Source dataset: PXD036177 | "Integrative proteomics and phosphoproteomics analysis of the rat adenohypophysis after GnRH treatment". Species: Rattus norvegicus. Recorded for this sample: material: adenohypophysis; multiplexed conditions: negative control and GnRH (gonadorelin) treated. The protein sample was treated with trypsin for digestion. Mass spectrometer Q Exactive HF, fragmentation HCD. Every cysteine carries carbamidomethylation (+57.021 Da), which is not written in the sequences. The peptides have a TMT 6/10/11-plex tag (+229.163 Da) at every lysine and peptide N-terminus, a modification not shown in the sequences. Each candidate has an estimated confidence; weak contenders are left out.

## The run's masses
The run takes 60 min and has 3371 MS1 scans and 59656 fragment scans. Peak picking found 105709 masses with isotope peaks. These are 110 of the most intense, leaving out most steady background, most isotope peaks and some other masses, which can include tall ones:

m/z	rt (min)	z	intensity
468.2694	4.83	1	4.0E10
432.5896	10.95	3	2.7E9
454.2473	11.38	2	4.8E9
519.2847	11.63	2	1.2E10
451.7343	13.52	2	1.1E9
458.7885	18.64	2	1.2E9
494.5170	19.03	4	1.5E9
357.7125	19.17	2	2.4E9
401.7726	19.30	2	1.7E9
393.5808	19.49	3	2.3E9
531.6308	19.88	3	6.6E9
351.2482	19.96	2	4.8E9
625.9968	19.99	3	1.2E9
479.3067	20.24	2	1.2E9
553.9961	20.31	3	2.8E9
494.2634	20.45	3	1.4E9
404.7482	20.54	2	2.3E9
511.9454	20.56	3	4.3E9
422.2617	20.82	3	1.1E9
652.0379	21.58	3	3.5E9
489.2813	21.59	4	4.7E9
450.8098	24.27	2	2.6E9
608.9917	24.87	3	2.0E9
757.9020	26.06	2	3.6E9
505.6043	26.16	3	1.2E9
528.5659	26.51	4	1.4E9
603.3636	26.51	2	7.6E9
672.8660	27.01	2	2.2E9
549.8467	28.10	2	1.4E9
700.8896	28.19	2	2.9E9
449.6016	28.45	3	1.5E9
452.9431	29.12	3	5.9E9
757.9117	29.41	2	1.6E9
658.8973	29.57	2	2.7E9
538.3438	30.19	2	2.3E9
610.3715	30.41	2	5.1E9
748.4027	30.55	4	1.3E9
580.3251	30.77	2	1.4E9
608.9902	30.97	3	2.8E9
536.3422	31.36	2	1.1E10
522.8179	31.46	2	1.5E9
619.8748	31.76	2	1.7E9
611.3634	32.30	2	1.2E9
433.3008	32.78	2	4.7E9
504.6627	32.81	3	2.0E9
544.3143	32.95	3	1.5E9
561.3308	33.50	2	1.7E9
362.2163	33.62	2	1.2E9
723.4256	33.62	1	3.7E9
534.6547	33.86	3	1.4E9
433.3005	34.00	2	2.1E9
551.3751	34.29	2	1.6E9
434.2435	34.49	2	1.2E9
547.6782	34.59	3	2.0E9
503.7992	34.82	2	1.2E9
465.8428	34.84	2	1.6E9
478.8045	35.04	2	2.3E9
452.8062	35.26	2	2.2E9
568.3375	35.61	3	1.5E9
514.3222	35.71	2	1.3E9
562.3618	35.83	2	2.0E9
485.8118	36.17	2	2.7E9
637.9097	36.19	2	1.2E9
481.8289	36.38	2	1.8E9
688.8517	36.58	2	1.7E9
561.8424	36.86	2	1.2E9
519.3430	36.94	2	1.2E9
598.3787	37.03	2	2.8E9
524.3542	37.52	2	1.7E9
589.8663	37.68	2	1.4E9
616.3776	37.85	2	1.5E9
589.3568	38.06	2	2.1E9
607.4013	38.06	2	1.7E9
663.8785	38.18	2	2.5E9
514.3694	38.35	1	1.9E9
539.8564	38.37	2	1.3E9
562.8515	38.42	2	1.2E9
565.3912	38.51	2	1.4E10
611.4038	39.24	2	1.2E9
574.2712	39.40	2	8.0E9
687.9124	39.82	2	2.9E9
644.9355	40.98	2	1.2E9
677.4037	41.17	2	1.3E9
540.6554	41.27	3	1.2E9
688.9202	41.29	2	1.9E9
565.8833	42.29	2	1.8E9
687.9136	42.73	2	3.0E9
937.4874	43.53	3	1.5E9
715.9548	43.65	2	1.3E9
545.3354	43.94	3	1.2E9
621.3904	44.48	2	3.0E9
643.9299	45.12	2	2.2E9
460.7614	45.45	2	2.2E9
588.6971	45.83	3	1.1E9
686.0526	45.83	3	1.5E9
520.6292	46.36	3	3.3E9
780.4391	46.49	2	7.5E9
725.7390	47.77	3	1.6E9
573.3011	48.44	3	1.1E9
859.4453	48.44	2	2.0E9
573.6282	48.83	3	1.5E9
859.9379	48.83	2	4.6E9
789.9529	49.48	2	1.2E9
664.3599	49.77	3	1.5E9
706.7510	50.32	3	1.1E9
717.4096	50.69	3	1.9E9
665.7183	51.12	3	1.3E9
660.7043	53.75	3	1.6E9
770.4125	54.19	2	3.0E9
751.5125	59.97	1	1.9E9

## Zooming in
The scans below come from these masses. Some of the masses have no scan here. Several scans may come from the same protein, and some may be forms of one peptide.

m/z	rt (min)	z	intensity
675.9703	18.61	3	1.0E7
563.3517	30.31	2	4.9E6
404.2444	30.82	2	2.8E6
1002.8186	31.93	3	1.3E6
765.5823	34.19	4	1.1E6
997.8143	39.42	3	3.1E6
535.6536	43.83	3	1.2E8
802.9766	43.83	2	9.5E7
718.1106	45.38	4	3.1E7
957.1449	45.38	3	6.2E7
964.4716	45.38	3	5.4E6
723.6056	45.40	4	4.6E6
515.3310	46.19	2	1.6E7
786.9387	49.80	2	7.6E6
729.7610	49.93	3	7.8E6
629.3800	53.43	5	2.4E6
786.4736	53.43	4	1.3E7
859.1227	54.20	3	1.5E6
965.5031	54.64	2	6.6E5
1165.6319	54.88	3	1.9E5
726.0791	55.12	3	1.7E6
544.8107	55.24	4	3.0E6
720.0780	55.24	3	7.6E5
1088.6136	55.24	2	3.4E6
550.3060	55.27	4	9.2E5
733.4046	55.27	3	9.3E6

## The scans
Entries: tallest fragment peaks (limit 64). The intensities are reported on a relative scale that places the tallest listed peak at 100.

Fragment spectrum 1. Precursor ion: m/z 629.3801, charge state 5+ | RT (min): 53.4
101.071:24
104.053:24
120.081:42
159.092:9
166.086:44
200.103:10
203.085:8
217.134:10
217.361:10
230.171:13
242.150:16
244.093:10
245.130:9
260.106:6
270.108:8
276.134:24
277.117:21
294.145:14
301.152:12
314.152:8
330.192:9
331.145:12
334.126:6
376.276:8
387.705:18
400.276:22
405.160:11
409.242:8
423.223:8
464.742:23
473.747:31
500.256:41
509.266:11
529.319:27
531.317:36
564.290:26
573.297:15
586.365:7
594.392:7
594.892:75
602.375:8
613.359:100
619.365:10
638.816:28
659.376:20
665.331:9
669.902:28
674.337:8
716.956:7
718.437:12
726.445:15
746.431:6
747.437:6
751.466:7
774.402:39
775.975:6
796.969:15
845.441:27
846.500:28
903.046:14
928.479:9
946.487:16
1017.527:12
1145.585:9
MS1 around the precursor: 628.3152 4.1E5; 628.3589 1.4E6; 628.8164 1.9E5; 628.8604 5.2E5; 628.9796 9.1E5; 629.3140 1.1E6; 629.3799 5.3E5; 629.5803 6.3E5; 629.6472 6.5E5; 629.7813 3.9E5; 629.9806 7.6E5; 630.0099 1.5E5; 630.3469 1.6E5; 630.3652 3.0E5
Peptide candidates:
1. FLEVIKPFCVILPEIQKPER - 0.90
Marked peaks: immonium Q (101.07), immonium F (120.08), cleaved tag (230.17), int. PFC (405.16), y8+++ (409.24), b6++ (594.89), y8++ (613.36), b3 (619.37), y9++ (669.90), b8++ (716.96), b4 (718.44), y10++ (726.45), y11++ (775.98), b9++ (796.97), b10++ (846.50), b11++ (903.05)

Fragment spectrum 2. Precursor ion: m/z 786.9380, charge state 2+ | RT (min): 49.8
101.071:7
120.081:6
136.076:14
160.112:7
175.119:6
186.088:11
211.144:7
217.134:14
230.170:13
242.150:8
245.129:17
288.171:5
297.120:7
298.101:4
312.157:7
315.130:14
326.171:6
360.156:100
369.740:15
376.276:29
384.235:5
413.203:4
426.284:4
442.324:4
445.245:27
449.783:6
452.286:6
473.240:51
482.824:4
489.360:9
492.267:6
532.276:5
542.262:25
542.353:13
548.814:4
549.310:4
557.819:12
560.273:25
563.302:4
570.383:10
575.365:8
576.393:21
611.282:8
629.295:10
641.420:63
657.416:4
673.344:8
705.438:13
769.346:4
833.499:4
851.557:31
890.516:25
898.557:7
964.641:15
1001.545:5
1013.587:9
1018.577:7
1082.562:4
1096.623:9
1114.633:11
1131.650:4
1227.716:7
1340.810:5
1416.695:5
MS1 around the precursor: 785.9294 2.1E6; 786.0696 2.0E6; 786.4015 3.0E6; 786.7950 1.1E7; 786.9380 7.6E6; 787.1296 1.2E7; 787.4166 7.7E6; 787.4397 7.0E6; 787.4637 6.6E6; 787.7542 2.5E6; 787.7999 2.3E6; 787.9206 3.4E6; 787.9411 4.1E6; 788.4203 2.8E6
Peptide candidates: none found
Some peaks fit a peptide that may have been co-isolated: VLQSQLDTLLQGQESIK (3+, m/z 786.80): y1 (376.28), b2 (442.32), y2 (489.36), b3 (570.38), y3 (576.39), b4 (657.42), y4 (705.44), y6 (890.52), b6 (898.56), b7 (1013.59), y7 (1018.58), b8 (1114.63), y8 (1131.65), b9 (1227.72)

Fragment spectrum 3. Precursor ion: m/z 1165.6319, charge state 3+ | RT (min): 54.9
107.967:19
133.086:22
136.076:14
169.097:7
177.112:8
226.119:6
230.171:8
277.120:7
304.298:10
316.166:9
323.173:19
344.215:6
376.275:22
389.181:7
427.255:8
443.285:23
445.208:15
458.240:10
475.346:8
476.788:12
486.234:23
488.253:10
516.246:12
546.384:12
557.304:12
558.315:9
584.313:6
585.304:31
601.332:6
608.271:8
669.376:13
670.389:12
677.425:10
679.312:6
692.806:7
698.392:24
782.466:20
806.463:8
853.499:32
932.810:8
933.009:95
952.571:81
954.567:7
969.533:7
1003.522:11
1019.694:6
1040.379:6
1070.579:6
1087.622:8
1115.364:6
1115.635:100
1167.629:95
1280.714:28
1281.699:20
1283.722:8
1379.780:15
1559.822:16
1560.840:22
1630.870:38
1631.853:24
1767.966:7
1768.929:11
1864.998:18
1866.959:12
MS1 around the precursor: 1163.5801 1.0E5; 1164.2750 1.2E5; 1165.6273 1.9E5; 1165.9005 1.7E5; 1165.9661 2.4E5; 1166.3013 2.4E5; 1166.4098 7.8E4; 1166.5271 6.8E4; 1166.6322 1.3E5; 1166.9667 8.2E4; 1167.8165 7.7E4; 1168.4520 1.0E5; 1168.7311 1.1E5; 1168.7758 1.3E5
Peptide candidates:
1. NVPEIAVYPAFEAPPQYVLPTYEMAVK - 0.99
Marked peaks: immonium Y (136.08), int. PA (169.10), int. PQ (226.12), cleaved tag (230.17), int. FE (277.12), int. PAF (316.17), int. PPQ (323.17), b1 (344.22), y1 (376.28), int. PQY (389.18), b2 (443.29), int. PAFE (445.21), y2 (475.35), int. PPQY (486.23), int. PQYV (488.25), int. PAFEA (516.25), y3 (546.38), y8++ (584.31), int. PPQYV (585.30), int. PQYVL (601.33), b4 (669.38), y4 (677.43), int. PPQYVL (698.39), b5 (782.47), y5 (806.46), b6 (853.50), y14++ (933.01), b7 (952.57), y6 (969.53), y7 (1070.58), b8 (1115.64), y8 (1167.63), y9 (1280.71), b10 (1283.72), y10 (1379.78), b12 (1559.82), b13 (1630.87), y13 (1767.97), y14 (1865.00)

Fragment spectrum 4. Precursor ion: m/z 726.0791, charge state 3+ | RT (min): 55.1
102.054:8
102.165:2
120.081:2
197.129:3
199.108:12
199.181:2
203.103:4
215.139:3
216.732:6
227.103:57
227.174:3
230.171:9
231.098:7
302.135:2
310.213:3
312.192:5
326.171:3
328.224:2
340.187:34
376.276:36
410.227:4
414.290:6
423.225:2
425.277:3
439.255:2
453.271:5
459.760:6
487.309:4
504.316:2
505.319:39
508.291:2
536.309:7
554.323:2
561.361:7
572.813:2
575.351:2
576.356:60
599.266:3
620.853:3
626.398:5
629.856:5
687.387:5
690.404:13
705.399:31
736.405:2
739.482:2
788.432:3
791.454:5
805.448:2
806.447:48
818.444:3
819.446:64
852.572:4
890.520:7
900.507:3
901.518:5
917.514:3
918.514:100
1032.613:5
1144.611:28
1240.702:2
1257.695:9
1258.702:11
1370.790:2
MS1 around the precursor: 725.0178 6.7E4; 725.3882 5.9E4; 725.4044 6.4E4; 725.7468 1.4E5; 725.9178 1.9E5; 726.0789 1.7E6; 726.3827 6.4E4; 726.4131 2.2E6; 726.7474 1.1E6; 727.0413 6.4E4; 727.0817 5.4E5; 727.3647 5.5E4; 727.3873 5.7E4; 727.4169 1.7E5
Peptide candidates:
1. ALFEEVPELLTEAEK - 0.99
Marked peaks: immonium E (102.05), immonium F (120.08), int. VP (197.13), int. PE-CO (199.11), int. LL-CO (199.18), int. TE-CO (203.10), int. LT (215.14), int. PE (227.10), int. LL (227.17), cleaved tag (230.17), int. TE (231.10), int. TEA (302.14), int. LLT-H2O (310.21), int. EVP (326.17), int. LLT (328.22), int. PEL (340.19), y1 (376.28), b2 (414.29), int. VPEL (439.26), int. PELL (453.27), y2-H2O (487.31), y2 (505.32), int. PELLT (554.32), b3 (561.36), y3 (576.36), y9-H2O++ (620.85), y9++ (629.86), y4-H2O (687.39), b4 (690.40), y4 (705.40), y5-H2O (788.43), a5 (791.45), y5 (806.45), b5 (819.45), a6 (890.52), b6-H2O (900.51), y6-H2O (901.52), b6 (918.51), y7 (1032.61), b8 (1144.61), y9-H2O (1240.70), b9 (1257.70), y9 (1258.70), b10 (1370.79)

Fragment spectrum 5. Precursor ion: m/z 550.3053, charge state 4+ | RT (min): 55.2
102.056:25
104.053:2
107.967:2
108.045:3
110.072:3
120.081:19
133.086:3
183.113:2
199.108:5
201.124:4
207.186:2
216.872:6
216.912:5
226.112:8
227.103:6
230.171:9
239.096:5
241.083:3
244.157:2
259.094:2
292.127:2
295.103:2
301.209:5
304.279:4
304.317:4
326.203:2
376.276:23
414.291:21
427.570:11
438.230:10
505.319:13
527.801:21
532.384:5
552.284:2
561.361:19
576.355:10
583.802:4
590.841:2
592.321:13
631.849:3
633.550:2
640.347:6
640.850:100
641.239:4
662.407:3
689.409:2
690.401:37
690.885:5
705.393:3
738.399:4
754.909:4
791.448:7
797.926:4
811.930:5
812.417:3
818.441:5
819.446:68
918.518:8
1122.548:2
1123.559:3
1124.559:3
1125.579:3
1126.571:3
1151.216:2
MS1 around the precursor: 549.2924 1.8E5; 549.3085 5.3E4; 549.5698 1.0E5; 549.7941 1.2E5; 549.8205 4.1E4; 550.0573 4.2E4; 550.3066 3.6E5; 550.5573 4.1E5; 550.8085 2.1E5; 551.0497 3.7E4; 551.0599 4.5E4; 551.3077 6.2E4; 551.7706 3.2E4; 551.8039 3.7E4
Against scan 4, the neutral mass is about 21.98 Da heavier. Recurring here: that scan's b3, b4, b5, b6, y1, y2, y3 and y4. Shifted by that mass, divided by the ion's charge: that scan's y9++ to 640.85.
Peptide candidates:
1. ALFEEVPELLTEAEK with a sodium ion in place of a proton (+21.982 Da); the site is not settled - 0.90
Marked peaks: immonium E (102.06), immonium F (120.08), cleaved tag (230.17), int. EE-H2O (241.08), y2-H2O++ (244.16), int. EE (259.09), b1 (301.21), y1 (376.28), b2 (414.29), y2 (505.32), b3 (561.36), y3 (576.36), y8-NH3++ (583.80), y8++ (592.32), y9-H2O++ (631.85), y9++ (640.85), a4 (662.41), b4 (690.40), y4 (705.39), y11++ (754.91), a5 (791.45), b5 (819.45), b6 (918.52)

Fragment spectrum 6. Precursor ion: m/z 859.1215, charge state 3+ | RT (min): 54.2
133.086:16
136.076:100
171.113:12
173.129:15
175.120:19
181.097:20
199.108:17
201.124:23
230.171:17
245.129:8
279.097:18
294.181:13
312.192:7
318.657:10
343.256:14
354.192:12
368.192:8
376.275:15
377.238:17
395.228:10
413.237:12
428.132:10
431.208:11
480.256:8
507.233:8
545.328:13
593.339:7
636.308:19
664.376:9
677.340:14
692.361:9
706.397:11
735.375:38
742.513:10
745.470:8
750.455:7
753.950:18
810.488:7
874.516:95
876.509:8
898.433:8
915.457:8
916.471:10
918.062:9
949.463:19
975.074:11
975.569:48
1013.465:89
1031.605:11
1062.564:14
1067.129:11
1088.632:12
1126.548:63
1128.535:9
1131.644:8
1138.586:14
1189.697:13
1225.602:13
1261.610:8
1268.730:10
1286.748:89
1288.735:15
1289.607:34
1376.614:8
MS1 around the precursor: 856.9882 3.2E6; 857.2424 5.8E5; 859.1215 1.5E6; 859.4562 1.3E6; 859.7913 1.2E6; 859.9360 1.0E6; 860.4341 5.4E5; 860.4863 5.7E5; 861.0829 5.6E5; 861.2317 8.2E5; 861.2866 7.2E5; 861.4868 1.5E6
Peptide candidates:
1. VCM[+15.9949]VYDLYPTLTPLAIAYAR - 0.99
Marked peaks: immonium Y (136.08), int. PT-CO (171.11), y1 (175.12), int. PT-H2O (181.10), int. PT (199.11), cleaved tag (230.17), int. YD (279.10), int. PTL-H2O (294.18), int. PTL (312.19), int. PTLT (413.24), y4 (480.26), y5 (593.34), b3 (636.31), y6 (664.38), b4 (735.38), y8 (874.52), b5 (898.43), b6-CH4SO (949.46), y9 (975.57), b6 (1013.47), y10 (1088.63), b7 (1126.55), y11 (1189.70), a8 (1261.61), y12-H2O (1268.73), y12 (1286.75), b8 (1289.61)

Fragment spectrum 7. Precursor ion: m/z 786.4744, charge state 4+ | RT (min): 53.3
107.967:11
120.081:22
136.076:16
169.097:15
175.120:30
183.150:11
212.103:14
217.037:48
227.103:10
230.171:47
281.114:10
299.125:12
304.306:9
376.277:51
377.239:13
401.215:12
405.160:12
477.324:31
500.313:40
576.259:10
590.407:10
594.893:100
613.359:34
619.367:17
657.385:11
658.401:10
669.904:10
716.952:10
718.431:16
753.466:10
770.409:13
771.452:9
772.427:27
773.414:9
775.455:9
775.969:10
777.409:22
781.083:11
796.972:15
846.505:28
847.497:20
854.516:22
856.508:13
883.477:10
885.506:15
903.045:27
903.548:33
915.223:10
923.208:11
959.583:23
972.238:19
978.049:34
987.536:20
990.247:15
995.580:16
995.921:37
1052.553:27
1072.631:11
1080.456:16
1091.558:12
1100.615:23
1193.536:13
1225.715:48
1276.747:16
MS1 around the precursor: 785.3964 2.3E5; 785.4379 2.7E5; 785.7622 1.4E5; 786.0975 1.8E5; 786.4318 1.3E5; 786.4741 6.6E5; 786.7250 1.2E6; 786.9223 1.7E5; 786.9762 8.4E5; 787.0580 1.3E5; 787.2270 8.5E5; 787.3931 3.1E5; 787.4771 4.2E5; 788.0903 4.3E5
Same neutral mass as scan 1, at another charge and at about the same time. Shared peaks include that scan's b6++, b8++, b9++, b10++, b11++, y8++, y9++ and y11++.
Peptide candidates:
1. FLEVIKPFCVILPEIQKPER - 0.99
Marked peaks: immonium F (120.08), y1 (175.12), int. PE (227.10), cleaved tag (230.17), b1 (377.24), y3 (401.22), int. PFC (405.16), y6++ (500.31), b6++ (594.89), y8++ (613.36), b3 (619.37), y9++ (669.90), b8++ (716.95), b4 (718.43), y15+++ (771.45), y11++ (775.97), b9++ (796.97), b10++ (846.51), b11++ (903.05), b11++ isotope (903.55), b12++ (959.58), y14++ (978.05), b19+++ (990.25), b14++ (1072.63), y8 (1225.72)

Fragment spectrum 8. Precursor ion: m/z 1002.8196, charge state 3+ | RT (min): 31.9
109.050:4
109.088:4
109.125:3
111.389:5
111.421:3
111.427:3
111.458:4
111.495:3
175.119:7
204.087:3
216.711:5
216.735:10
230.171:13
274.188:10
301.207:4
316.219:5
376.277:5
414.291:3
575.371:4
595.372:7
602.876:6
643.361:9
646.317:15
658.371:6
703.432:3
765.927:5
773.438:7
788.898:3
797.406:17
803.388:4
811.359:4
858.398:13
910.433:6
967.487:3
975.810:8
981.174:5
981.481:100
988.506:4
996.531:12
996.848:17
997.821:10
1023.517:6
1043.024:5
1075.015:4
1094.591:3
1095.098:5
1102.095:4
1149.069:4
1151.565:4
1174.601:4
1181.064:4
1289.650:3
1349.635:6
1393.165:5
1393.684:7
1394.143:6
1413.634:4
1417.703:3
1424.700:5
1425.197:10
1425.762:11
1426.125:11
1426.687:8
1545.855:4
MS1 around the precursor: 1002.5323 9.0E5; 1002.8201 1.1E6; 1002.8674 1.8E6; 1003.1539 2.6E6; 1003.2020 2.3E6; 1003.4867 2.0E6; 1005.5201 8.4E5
Peptide candidates:
1. NGSYCVLQM[+15.9949]DQSYKPDENEVR - 0.90
Marked peaks: y1 (175.12), cleaved tag (230.17), y2 (274.19), a1 (316.22), y5 (646.32), y11-NH3++ (788.90), y11++ (797.41), b5 (811.36), y7 (858.40), b6 (910.43), parent-CH4SO+++ (981.48), b7 (1023.52), b14++ (1075.02), b8 (1151.57), b16++ (1181.06), b10-CH4SO (1349.64), b10 (1413.63)

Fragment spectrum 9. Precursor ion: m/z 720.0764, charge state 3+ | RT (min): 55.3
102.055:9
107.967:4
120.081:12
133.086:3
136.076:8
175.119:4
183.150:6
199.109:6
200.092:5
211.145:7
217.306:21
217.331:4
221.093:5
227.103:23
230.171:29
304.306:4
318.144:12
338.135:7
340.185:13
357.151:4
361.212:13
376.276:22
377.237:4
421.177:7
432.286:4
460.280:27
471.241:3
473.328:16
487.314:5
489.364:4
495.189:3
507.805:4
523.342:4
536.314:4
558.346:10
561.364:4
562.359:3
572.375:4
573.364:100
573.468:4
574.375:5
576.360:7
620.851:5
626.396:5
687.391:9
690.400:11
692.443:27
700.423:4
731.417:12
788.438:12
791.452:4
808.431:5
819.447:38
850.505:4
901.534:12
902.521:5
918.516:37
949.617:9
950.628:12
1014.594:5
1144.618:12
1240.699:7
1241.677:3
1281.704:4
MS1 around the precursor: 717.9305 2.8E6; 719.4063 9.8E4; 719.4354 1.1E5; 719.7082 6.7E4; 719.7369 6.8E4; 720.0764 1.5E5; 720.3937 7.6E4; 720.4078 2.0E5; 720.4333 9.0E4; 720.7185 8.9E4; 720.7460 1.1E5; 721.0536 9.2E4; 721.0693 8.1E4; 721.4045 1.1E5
Peptide candidates:
1. ALFEEVPELLTEAE[-18.0106]K - 0.40
2. ALFEEVPELLTE[-18.0106]AEK - 0.25
3. ALFEEVPELLT[-18.0106]EAEK - 0.20
The site of the modification is ambiguous.
Marked peaks, assuming the first: immonium E (102.06), immonium F (120.08), cleaved tag (230.17), int. PEL (340.19), y1 (376.28), y2 (487.31), y7++ (507.81), y3 (558.35), b3 (561.36), y9++ (620.85), y4 (687.39), b4 (690.40), y5 (788.44), a5 (791.45), b5 (819.45), y6 (901.53), b6 (918.52), y7 (1014.59), b8 (1144.62), y9 (1240.70)

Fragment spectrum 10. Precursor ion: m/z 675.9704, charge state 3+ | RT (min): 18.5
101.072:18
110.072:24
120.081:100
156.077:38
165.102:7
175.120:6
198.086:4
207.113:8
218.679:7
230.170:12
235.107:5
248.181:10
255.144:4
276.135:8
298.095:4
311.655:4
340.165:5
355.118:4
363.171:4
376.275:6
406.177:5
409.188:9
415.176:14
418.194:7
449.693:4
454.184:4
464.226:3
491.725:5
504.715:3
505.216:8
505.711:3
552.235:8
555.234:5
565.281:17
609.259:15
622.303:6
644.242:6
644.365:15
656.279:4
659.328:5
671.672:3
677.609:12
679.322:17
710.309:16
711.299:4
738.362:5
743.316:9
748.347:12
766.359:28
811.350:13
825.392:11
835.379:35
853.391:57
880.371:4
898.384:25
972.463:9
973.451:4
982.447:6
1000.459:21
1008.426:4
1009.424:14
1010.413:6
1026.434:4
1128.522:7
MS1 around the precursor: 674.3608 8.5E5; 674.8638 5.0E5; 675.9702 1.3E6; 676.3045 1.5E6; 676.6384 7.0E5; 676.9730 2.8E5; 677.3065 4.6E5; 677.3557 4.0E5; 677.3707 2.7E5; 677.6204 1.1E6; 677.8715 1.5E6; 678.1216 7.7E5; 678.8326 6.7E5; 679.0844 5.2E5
Peptide candidates:
1. YGDGGSSFQSTTGHCVH - 0.99
Marked peaks: immonium Q (101.07), immonium H (110.07), immonium F (120.08), y1 (156.08), int. SF-CO (207.11), cleaved tag (230.17), int. SF (235.11), y2 (255.14), int. FQ (276.14), int. HC (298.10), int. GHC (355.12), y7++ (406.18), y3 (415.18), int. QSTT (418.19), y8++ (449.69), int. GHCV (454.18), y9-H2O++ (504.72), y9-NH3++ (505.22), y4 (552.24), b3 (565.28), y5 (609.26), b4 (622.30), b5 (679.32), y6 (710.31), a6 (738.36), b6-H2O (748.35), b6 (766.36), y7 (811.35), a7 (825.39), b7-H2O (835.38), b7 (853.39), y8-H2O (880.37), y8 (898.38), a8 (972.46), b8-H2O (982.45), b8 (1000.46), y9-H2O (1008.43), y9-NH3 (1009.42), y9 (1026.43), b9 (1128.52)

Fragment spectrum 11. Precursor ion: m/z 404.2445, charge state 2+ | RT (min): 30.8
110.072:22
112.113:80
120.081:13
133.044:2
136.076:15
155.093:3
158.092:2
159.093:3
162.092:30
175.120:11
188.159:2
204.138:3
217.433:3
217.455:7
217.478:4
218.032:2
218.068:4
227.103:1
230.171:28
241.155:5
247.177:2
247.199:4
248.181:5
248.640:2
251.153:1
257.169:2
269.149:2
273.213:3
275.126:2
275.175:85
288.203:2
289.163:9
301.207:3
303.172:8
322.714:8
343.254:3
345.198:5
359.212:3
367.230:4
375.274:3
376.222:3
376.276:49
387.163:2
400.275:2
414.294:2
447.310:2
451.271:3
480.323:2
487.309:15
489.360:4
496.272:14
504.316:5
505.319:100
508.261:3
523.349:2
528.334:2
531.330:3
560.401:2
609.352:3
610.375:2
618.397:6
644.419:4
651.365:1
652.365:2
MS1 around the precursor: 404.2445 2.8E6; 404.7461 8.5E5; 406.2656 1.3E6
Peptide candidates: none found

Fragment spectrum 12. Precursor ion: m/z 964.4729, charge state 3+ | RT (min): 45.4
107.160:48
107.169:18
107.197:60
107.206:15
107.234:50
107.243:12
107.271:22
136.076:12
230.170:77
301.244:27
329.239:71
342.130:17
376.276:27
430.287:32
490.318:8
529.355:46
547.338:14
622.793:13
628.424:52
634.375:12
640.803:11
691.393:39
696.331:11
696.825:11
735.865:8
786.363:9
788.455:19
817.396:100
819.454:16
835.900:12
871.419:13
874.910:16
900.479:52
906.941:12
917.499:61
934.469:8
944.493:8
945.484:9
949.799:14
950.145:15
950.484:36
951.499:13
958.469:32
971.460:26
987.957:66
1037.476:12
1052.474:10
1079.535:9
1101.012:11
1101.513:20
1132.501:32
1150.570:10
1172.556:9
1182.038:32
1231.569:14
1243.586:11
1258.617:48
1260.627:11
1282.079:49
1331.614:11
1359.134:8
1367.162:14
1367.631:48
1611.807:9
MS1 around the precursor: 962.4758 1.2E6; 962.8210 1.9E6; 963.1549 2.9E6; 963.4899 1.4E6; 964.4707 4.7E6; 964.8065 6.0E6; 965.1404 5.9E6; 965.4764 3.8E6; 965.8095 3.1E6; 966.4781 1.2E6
Peptide candidates:
1. VTVVCEPEDYGAVAAEMQGSGNK, carrying a sodium ion in place of a proton (+21.982 Da) at an undetermined site - 0.90
Marked peaks: immonium Y (136.08), cleaved tag (230.17), a1 (301.24), b1 (329.24), int. PED (342.13), y1 (376.28), b2 (430.29), y2 (490.32), b3 (529.36), y3 (547.34), b4 (628.42), y4 (634.38), y5 (691.39), y13++ (735.87), b5 (788.46), y14++ (817.40), y6 (819.45), y15++ (874.91), b6 (917.50), y7 (950.48), parent-H2O+++ (958.47), y17++ (987.96), y18++ (1052.47), y8 (1101.51), y19++ (1132.50), y9 (1172.56), y20++ (1182.04), y21++ (1231.57), y10 (1243.59), b9 (1258.62), y22++ (1282.08)

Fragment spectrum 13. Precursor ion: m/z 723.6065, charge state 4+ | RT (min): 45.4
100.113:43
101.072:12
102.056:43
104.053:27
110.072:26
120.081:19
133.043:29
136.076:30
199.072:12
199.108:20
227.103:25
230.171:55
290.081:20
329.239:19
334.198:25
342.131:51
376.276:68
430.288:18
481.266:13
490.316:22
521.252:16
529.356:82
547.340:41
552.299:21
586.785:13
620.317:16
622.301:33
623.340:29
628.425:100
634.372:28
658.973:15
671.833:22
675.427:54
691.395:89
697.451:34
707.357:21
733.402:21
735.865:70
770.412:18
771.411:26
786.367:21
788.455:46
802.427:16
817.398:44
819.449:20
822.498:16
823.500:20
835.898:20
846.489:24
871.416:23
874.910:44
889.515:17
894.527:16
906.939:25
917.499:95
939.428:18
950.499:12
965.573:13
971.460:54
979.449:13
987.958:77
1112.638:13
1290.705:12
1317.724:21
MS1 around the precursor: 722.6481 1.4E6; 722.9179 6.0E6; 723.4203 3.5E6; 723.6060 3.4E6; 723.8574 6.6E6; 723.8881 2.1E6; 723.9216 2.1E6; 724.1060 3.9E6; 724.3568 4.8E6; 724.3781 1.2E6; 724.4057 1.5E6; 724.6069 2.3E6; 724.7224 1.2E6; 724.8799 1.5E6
The same neutral mass as scan 12, at another charge and at about the same time. The peaks in common include that scan's y4, y5, y6, y7, y13++, y14++, y15++ and y17++.
Peptide candidates:
1. VTVVCEPEDYGAVAAEMQGSGNK plus a sodium ion in place of a proton (+21.982 Da), site not determined - 0.90
Marked peaks: immonium Q (101.07), immonium E (102.06), immonium M (104.05), immonium C(cam) (133.04), immonium Y (136.08), int. EP-CO (199.11), int. EP (227.10), cleaved tag (230.17), int. CE (290.08), b1 (329.24), int. PED (342.13), y1 (376.28), b2 (430.29), y2 (490.32), b3 (529.36), y3 (547.34), y9++ (586.79), y10++ (622.30), b4 (628.43), y4 (634.37), y11++ (671.83), y5 (691.40), y12++ (707.36), y13++ (735.87), b5 (788.46), y6-NH3 (802.43), y14++ (817.40), y6 (819.45), y15++ (874.91), b6 (917.50), y16++ (939.43), y7 (950.50), y17-NH3++ (979.45), y17++ (987.96)

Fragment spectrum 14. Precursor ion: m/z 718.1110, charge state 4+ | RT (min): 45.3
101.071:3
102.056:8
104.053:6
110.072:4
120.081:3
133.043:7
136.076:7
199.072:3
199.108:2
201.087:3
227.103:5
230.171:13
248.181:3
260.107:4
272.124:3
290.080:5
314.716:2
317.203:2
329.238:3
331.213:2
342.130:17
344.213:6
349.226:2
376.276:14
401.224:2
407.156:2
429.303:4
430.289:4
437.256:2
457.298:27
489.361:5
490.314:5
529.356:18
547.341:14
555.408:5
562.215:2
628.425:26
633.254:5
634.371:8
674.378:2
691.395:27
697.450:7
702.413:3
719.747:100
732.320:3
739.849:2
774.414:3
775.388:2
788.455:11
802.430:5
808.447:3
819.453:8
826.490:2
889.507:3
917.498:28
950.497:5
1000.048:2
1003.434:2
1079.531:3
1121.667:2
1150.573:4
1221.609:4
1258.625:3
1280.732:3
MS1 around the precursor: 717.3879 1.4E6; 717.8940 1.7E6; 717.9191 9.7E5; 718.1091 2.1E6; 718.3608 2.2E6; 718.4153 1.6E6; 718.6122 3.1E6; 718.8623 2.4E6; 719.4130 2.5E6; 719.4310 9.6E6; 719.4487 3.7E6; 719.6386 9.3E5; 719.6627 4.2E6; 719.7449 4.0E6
Against scan 12, the neutral mass is about 21.98 Da lighter. Shared peaks include scan 12's b9, y1, y2, y3, y4, y5, y6 and y7. Moved by the same mass: that scan's y8 to 1079.53, y9 to 1150.57, y10 to 1221.61.
Peptide candidates:
1. VTVVCEPEDYGAVAAEMQGSGNK - 0.99
Marked peaks: immonium Q (101.07), immonium E (102.06), immonium M (104.05), immonium C(cam) (133.04), immonium Y (136.08), int. EP-CO (199.11), int. AE (201.09), int. EP (227.10), cleaved tag (230.17), int. VC (260.11), int. AAE (272.12), int. CE (290.08), b1 (329.24), int. PED (342.13), y1 (376.28), y6-H2O++ (401.22), int. DYGA (407.16), b2 (430.29), y2 (490.31), b3 (529.36), y3 (547.34), int. PEDYG (562.22), b4 (628.43), int. PEDYGA (633.25), y4 (634.37), y5 (691.40), b5 (788.46), y6-NH3 (802.43), y6 (819.45), a6 (889.51), b6 (917.50), y7 (950.50), y8 (1079.53), y9 (1150.57), y10 (1221.61), b9 (1258.63)

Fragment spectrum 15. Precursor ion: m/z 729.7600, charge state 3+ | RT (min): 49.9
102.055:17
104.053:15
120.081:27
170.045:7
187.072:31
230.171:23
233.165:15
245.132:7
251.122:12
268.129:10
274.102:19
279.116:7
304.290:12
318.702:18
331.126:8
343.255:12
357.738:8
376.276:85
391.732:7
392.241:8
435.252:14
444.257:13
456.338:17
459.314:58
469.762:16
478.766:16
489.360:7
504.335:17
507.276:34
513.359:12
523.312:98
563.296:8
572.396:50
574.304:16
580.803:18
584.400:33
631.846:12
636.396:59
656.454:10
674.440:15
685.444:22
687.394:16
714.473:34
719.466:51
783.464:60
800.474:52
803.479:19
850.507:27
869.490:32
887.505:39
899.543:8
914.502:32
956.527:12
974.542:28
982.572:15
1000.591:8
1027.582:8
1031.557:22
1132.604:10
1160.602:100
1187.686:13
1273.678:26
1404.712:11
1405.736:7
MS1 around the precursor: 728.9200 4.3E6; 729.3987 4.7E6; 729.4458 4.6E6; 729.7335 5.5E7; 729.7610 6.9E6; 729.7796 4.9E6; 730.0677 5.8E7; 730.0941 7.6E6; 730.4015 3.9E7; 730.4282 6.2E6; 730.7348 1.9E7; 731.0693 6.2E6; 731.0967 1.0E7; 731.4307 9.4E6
Peptide candidates:
1. SAADLLSLPSTVEGLQK - 0.99
Marked peaks: immonium E (102.06), cleaved tag (230.17), y1 (376.28), y2 (504.34), b4 (574.30), y4 (674.44), b5 (687.39), b6 (800.47), y5 (803.48), b7-H2O (869.49), b7 (887.51), b8-H2O (982.57), b8 (1000.59), y9 (1187.69)

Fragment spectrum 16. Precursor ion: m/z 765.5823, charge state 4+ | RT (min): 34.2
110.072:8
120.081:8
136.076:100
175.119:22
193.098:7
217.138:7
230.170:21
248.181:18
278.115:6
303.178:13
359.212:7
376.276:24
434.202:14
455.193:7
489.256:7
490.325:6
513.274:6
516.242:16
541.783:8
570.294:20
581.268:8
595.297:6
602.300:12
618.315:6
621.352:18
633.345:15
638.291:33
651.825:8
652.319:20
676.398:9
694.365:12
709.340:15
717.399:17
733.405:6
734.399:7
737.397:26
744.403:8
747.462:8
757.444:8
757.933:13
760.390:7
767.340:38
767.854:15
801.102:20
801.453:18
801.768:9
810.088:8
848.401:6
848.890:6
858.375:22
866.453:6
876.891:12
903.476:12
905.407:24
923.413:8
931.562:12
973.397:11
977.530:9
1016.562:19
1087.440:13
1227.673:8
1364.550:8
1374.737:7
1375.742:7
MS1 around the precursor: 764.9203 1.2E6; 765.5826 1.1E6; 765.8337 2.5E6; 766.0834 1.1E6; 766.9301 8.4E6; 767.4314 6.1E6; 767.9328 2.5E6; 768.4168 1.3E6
Peptide candidates:
1. R[+14.0157]GAYGGGYGGYDDYGGYNDGYGFGSDR - 0.80
Marked peaks: immonium F (120.08), immonium Y (136.08), y1 (175.12), cleaved tag (230.17), int. YGG (278.12), y4 (434.20), b8++ (513.27), b9++ (541.78), b10++ (570.29), y5 (581.27), y6 (638.29), b11++ (651.83), b12++ (709.34), y8 (858.38), b15++ (876.89), b16++ (905.41), y9 (973.40), y10 (1087.44), y13 (1364.55)

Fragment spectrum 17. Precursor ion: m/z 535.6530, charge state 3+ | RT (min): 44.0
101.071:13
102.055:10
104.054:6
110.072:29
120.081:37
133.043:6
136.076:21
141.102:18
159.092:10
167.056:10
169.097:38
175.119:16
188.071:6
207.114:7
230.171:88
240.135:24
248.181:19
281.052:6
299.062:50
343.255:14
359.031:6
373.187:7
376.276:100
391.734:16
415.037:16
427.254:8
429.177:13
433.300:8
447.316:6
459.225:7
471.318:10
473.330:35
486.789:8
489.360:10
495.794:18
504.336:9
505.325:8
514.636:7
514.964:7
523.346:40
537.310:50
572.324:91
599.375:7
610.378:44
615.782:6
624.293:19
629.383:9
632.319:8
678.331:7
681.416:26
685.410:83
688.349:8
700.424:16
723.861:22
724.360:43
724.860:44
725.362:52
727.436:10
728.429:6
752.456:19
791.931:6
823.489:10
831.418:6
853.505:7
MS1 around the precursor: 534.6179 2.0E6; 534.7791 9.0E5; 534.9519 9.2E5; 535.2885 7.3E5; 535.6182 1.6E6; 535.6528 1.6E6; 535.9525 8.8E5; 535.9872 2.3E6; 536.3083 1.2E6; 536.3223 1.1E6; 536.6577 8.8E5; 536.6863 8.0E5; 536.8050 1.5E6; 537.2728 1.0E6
Peptide candidates:
1. GAVDIPAAASFK - 0.99
Marked peaks: immonium F (120.08), cleaved tag (230.17), int. PAA (240.14), y1 (376.28), y2 (523.35), b4 (572.32), y3 (610.38), y4 (681.42), b5 (685.41), y5 (752.46), y6 (823.49), b7 (853.51)

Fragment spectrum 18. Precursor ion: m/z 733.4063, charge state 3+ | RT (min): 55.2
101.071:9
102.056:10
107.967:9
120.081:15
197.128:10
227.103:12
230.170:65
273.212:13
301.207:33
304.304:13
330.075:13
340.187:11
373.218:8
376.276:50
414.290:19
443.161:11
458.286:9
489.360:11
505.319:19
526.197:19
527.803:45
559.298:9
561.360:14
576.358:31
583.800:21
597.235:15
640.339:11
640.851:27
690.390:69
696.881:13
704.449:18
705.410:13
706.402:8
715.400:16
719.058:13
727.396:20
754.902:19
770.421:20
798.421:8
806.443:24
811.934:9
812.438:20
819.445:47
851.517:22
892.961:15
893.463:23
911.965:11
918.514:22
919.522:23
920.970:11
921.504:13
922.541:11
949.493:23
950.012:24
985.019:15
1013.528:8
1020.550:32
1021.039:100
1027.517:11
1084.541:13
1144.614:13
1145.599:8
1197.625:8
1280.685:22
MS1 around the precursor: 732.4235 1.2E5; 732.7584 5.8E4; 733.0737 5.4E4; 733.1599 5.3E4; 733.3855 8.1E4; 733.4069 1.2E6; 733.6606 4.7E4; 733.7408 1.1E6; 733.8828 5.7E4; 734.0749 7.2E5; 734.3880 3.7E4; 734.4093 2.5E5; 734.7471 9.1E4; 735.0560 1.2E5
The same neutral mass and time as scan 5, whose b4, b5, b6, y2, y3, y4, y9++ and y11++ recur. So this is probably the same peptide, though this scan can't settle it alone.
Peptide candidates: unassigned

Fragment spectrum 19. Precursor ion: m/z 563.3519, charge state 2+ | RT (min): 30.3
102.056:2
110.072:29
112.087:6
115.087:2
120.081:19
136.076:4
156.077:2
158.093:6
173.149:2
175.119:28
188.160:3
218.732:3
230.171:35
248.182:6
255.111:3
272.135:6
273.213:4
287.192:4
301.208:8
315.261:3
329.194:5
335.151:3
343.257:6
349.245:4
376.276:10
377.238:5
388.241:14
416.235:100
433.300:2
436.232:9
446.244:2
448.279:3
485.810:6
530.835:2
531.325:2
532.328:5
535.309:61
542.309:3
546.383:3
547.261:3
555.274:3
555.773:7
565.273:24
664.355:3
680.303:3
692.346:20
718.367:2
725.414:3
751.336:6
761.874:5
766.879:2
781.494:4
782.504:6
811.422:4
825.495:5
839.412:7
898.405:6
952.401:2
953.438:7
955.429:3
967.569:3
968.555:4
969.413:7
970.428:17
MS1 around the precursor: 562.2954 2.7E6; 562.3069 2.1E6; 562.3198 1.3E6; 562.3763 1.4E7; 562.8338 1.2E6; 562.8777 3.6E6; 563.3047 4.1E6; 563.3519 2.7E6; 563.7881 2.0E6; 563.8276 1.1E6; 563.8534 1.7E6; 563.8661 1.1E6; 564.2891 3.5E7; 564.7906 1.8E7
Peptide candidates:
1. APVNNLIR - 0.90
Marked peaks: immonium R-NH3 (112.09), y1-NH3 (158.09), y1 (175.12), cleaved tag (230.17), a1 (273.21), b1 (301.21), b5 (725.41), y7 (825.50)

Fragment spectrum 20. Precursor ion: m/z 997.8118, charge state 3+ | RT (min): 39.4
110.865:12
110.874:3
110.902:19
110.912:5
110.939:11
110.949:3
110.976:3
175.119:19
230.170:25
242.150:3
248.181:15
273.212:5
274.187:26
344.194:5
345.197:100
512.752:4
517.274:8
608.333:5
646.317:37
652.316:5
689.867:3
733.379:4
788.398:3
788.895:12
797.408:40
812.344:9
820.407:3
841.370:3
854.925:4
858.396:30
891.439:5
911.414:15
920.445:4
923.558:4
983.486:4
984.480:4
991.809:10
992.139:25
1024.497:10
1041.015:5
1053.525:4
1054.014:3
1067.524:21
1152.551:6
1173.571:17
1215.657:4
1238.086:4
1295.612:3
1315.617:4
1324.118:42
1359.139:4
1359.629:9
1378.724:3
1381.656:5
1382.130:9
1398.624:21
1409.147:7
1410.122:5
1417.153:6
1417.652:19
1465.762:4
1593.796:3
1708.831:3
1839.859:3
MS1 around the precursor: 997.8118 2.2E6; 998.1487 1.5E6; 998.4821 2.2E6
Relative to scan 8, the neutral mass is about 15.02 Da lighter. Shared peaks include scan 8's y1, y2, y5, y7 and y11++. Shifted by that mass, divided by the ion's charge: that scan's b10 to 1398.62, b14++ to 1067.52, b16++ to 1173.57.
Peptide candidates:
1. N[+0.9840]GSYCVLQMDQSYKPDENEVR - 0.99
Marked peaks: y1 (175.12), cleaved tag (230.17), int. LQ (242.15), y2 (274.19), b1 (345.20), y4 (517.27), y8++ (608.33), y5 (646.32), b4 (652.32), y9++ (689.87), y10++ (733.38), y11-H2O++ (788.40), y11-NH3++ (788.90), y11++ (797.41), b5 (812.34), y7-NH3 (841.37), y12++ (854.93), y7 (858.40), b6 (911.41), y13++ (920.45), y14++ (984.48), parent-H2O+++ (991.81), parent-NH3+++ (992.14), b7 (1024.50), y15++ (1041.02), b14++ (1067.52), b8 (1152.55), b16++ (1173.57), y8 (1215.66), b17++ (1238.09), y19++ (1295.61), y20-NH3++ (1315.62), y20++ (1324.12), b19++ (1359.63), y9 (1378.72), b10 (1398.62), b20++ (1409.15), y10 (1465.76), y11 (1593.80), y12 (1708.83), y13 (1839.86)

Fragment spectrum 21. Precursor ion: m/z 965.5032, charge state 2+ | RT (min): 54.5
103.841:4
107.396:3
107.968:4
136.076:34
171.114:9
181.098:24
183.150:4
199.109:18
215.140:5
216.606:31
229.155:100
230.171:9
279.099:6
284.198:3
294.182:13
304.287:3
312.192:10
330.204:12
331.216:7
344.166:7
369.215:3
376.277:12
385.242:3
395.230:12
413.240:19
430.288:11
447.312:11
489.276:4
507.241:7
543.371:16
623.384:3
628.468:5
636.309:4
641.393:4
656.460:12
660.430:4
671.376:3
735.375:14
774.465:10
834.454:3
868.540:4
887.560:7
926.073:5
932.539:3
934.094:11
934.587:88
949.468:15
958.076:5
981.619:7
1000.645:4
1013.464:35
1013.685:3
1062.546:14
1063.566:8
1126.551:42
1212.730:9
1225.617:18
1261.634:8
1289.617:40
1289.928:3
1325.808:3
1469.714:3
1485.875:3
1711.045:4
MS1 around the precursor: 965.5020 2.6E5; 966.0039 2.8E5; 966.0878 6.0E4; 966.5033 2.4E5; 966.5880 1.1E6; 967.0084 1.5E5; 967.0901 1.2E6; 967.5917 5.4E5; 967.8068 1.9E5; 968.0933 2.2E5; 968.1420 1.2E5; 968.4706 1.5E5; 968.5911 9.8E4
Compared with scan 6, this peptide measures about 645.35 Da lighter. The peaks in common include that scan's b3, b4, b6, b7 and b8. Moved by the same mass: that scan's y12 to 641.39 (y6 here).
Peptide candidates:
1. VCM[+15.9949]VYDLYPTLTPL - 0.99
Marked peaks: immonium Y (136.08), y2 (229.16), cleaved tag (230.17), y3-H2O (312.19), y3 (330.20), int. PTLT (413.24), b2 (489.28), y6-H2O (623.38), b3 (636.31), y6 (641.39), b4-CH4SO (671.38), b4 (735.38), b6-CH4SO (949.47), b6 (1013.46), b7 (1126.55), b8-CH4SO (1225.62), b8 (1289.62), b10-H2O (1469.71)

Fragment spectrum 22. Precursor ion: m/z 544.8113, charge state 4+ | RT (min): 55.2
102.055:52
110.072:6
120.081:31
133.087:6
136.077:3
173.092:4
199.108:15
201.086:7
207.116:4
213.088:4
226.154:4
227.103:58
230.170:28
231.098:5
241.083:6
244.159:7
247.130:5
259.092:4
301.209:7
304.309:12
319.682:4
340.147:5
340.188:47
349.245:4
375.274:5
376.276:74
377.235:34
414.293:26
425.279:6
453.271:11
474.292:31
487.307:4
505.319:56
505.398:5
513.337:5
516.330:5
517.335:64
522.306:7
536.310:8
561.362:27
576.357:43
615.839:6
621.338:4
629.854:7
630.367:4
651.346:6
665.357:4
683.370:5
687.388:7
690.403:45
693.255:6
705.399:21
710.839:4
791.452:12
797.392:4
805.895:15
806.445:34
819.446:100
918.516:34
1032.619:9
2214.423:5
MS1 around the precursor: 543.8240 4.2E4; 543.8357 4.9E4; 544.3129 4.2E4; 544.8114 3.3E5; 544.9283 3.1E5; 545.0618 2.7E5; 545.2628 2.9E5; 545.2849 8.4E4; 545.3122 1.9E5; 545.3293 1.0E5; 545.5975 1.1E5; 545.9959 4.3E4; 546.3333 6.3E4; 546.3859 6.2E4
The same neutral mass as scan 4, at another charge and at about the same time. Shared peaks include that scan's b6, y1, y2, y3, y4, y5, y7 and y9++.
Peptide candidates:
1. ALFEEVPELLTEAEK - 0.99
Marked peaks: immonium E (102.06), immonium F (120.08), int. EA-CO (173.09), int. PE-CO (199.11), int. EA (201.09), int. TE-H2O (213.09), int. PE (227.10), cleaved tag (230.17), int. TE (231.10), int. EE-H2O (241.08), y2-H2O++ (244.16), int. EE (259.09), b1 (301.21), int. PEL (340.19), y1 (376.28), b2 (414.29), int. PELL (453.27), y2-H2O (487.31), y2 (505.32), b3 (561.36), y3 (576.36), y9-NH3++ (621.34), y9++ (629.85), y4-H2O (687.39), b4 (690.40), y4 (705.40), a5 (791.45), y5 (806.45), b5 (819.45), b6 (918.52), y7 (1032.62)

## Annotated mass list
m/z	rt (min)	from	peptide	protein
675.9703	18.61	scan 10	YGDGGSSFQSTTGHCVH	Hnrnph2
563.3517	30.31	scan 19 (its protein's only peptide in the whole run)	APVNNLIR	Nectin3 (rests on one peptide)
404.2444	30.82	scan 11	unlabelled	-
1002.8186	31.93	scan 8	NGSYCVLQM[+15.9949]DQSYKPDENEVR	Atic
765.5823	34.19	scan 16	R[+14.0157]GAYGGGYGGYDDYGGYNDGYGFGSDR (uncertain)	Hnrnph2, if the peptide is right
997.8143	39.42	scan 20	N[+0.9840]GSYCVLQMDQSYKPDENEVR	Atic
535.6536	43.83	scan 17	GAVDIPAAASFK	Atic
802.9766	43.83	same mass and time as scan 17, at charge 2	GAVDIPAAASFK	Atic
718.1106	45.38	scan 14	VTVVCEPEDYGAVAAEMQGSGNK	Atic
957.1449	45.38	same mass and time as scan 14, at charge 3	VTVVCEPEDYGAVAAEMQGSGNK	Atic
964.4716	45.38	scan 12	VTVVCEPEDYGAVAAEMQGSGNK + a sodium ion in place of a proton (+21.982 Da) (site open)	Atic
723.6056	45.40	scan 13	VTVVCEPEDYGAVAAEMQGSGNK and a sodium ion in place of a proton (+21.982 Da), position not fixed by the fragments	Atic
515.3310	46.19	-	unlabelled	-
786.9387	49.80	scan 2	unlabelled	-
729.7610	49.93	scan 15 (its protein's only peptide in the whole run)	SAADLLSLPSTVEGLQK	Efcab14 (rests on one peptide)
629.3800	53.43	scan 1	FLEVIKPFCVILPEIQKPER	Sec61a1
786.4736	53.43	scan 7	FLEVIKPFCVILPEIQKPER	Sec61a1
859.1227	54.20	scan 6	VCM[+15.9949]VYDLYPTLTPLAIAYAR	Atic
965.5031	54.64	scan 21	VCM[+15.9949]VYDLYPTLTPL	Atic
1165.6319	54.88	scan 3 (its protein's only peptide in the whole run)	NVPEIAVYPAFEAPPQYVLPTYEMAVK	Laptm4a (rests on one peptide)
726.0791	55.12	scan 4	ALFEEVPELLTEAEK	Atic
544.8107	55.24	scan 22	ALFEEVPELLTEAEK	Atic
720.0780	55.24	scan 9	ALFEEVPELLTEAE[-18.0106]K (site uncertain)	Atic
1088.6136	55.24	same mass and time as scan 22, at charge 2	ALFEEVPELLTEAEK	Atic
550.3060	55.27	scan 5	ALFEEVPELLTEAEK plus a sodium ion in place of a proton (+21.982 Da), site not determined	Atic
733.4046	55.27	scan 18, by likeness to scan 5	ALFEEVPELLTEAEK + a sodium ion in place of a proton (+21.982 Da) (site open)	Atic

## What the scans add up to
- Scans 4, 5, 6, 8, 9, 12, 13, 14, 17, 20, 21 and 22: 6 peptides of Bifunctional purine biosynthesis protein ATIC (Atic, O35567). These scans cover residues 142-164, 255-266, 286-305, 359-379 and 510-524 of its 592 residues.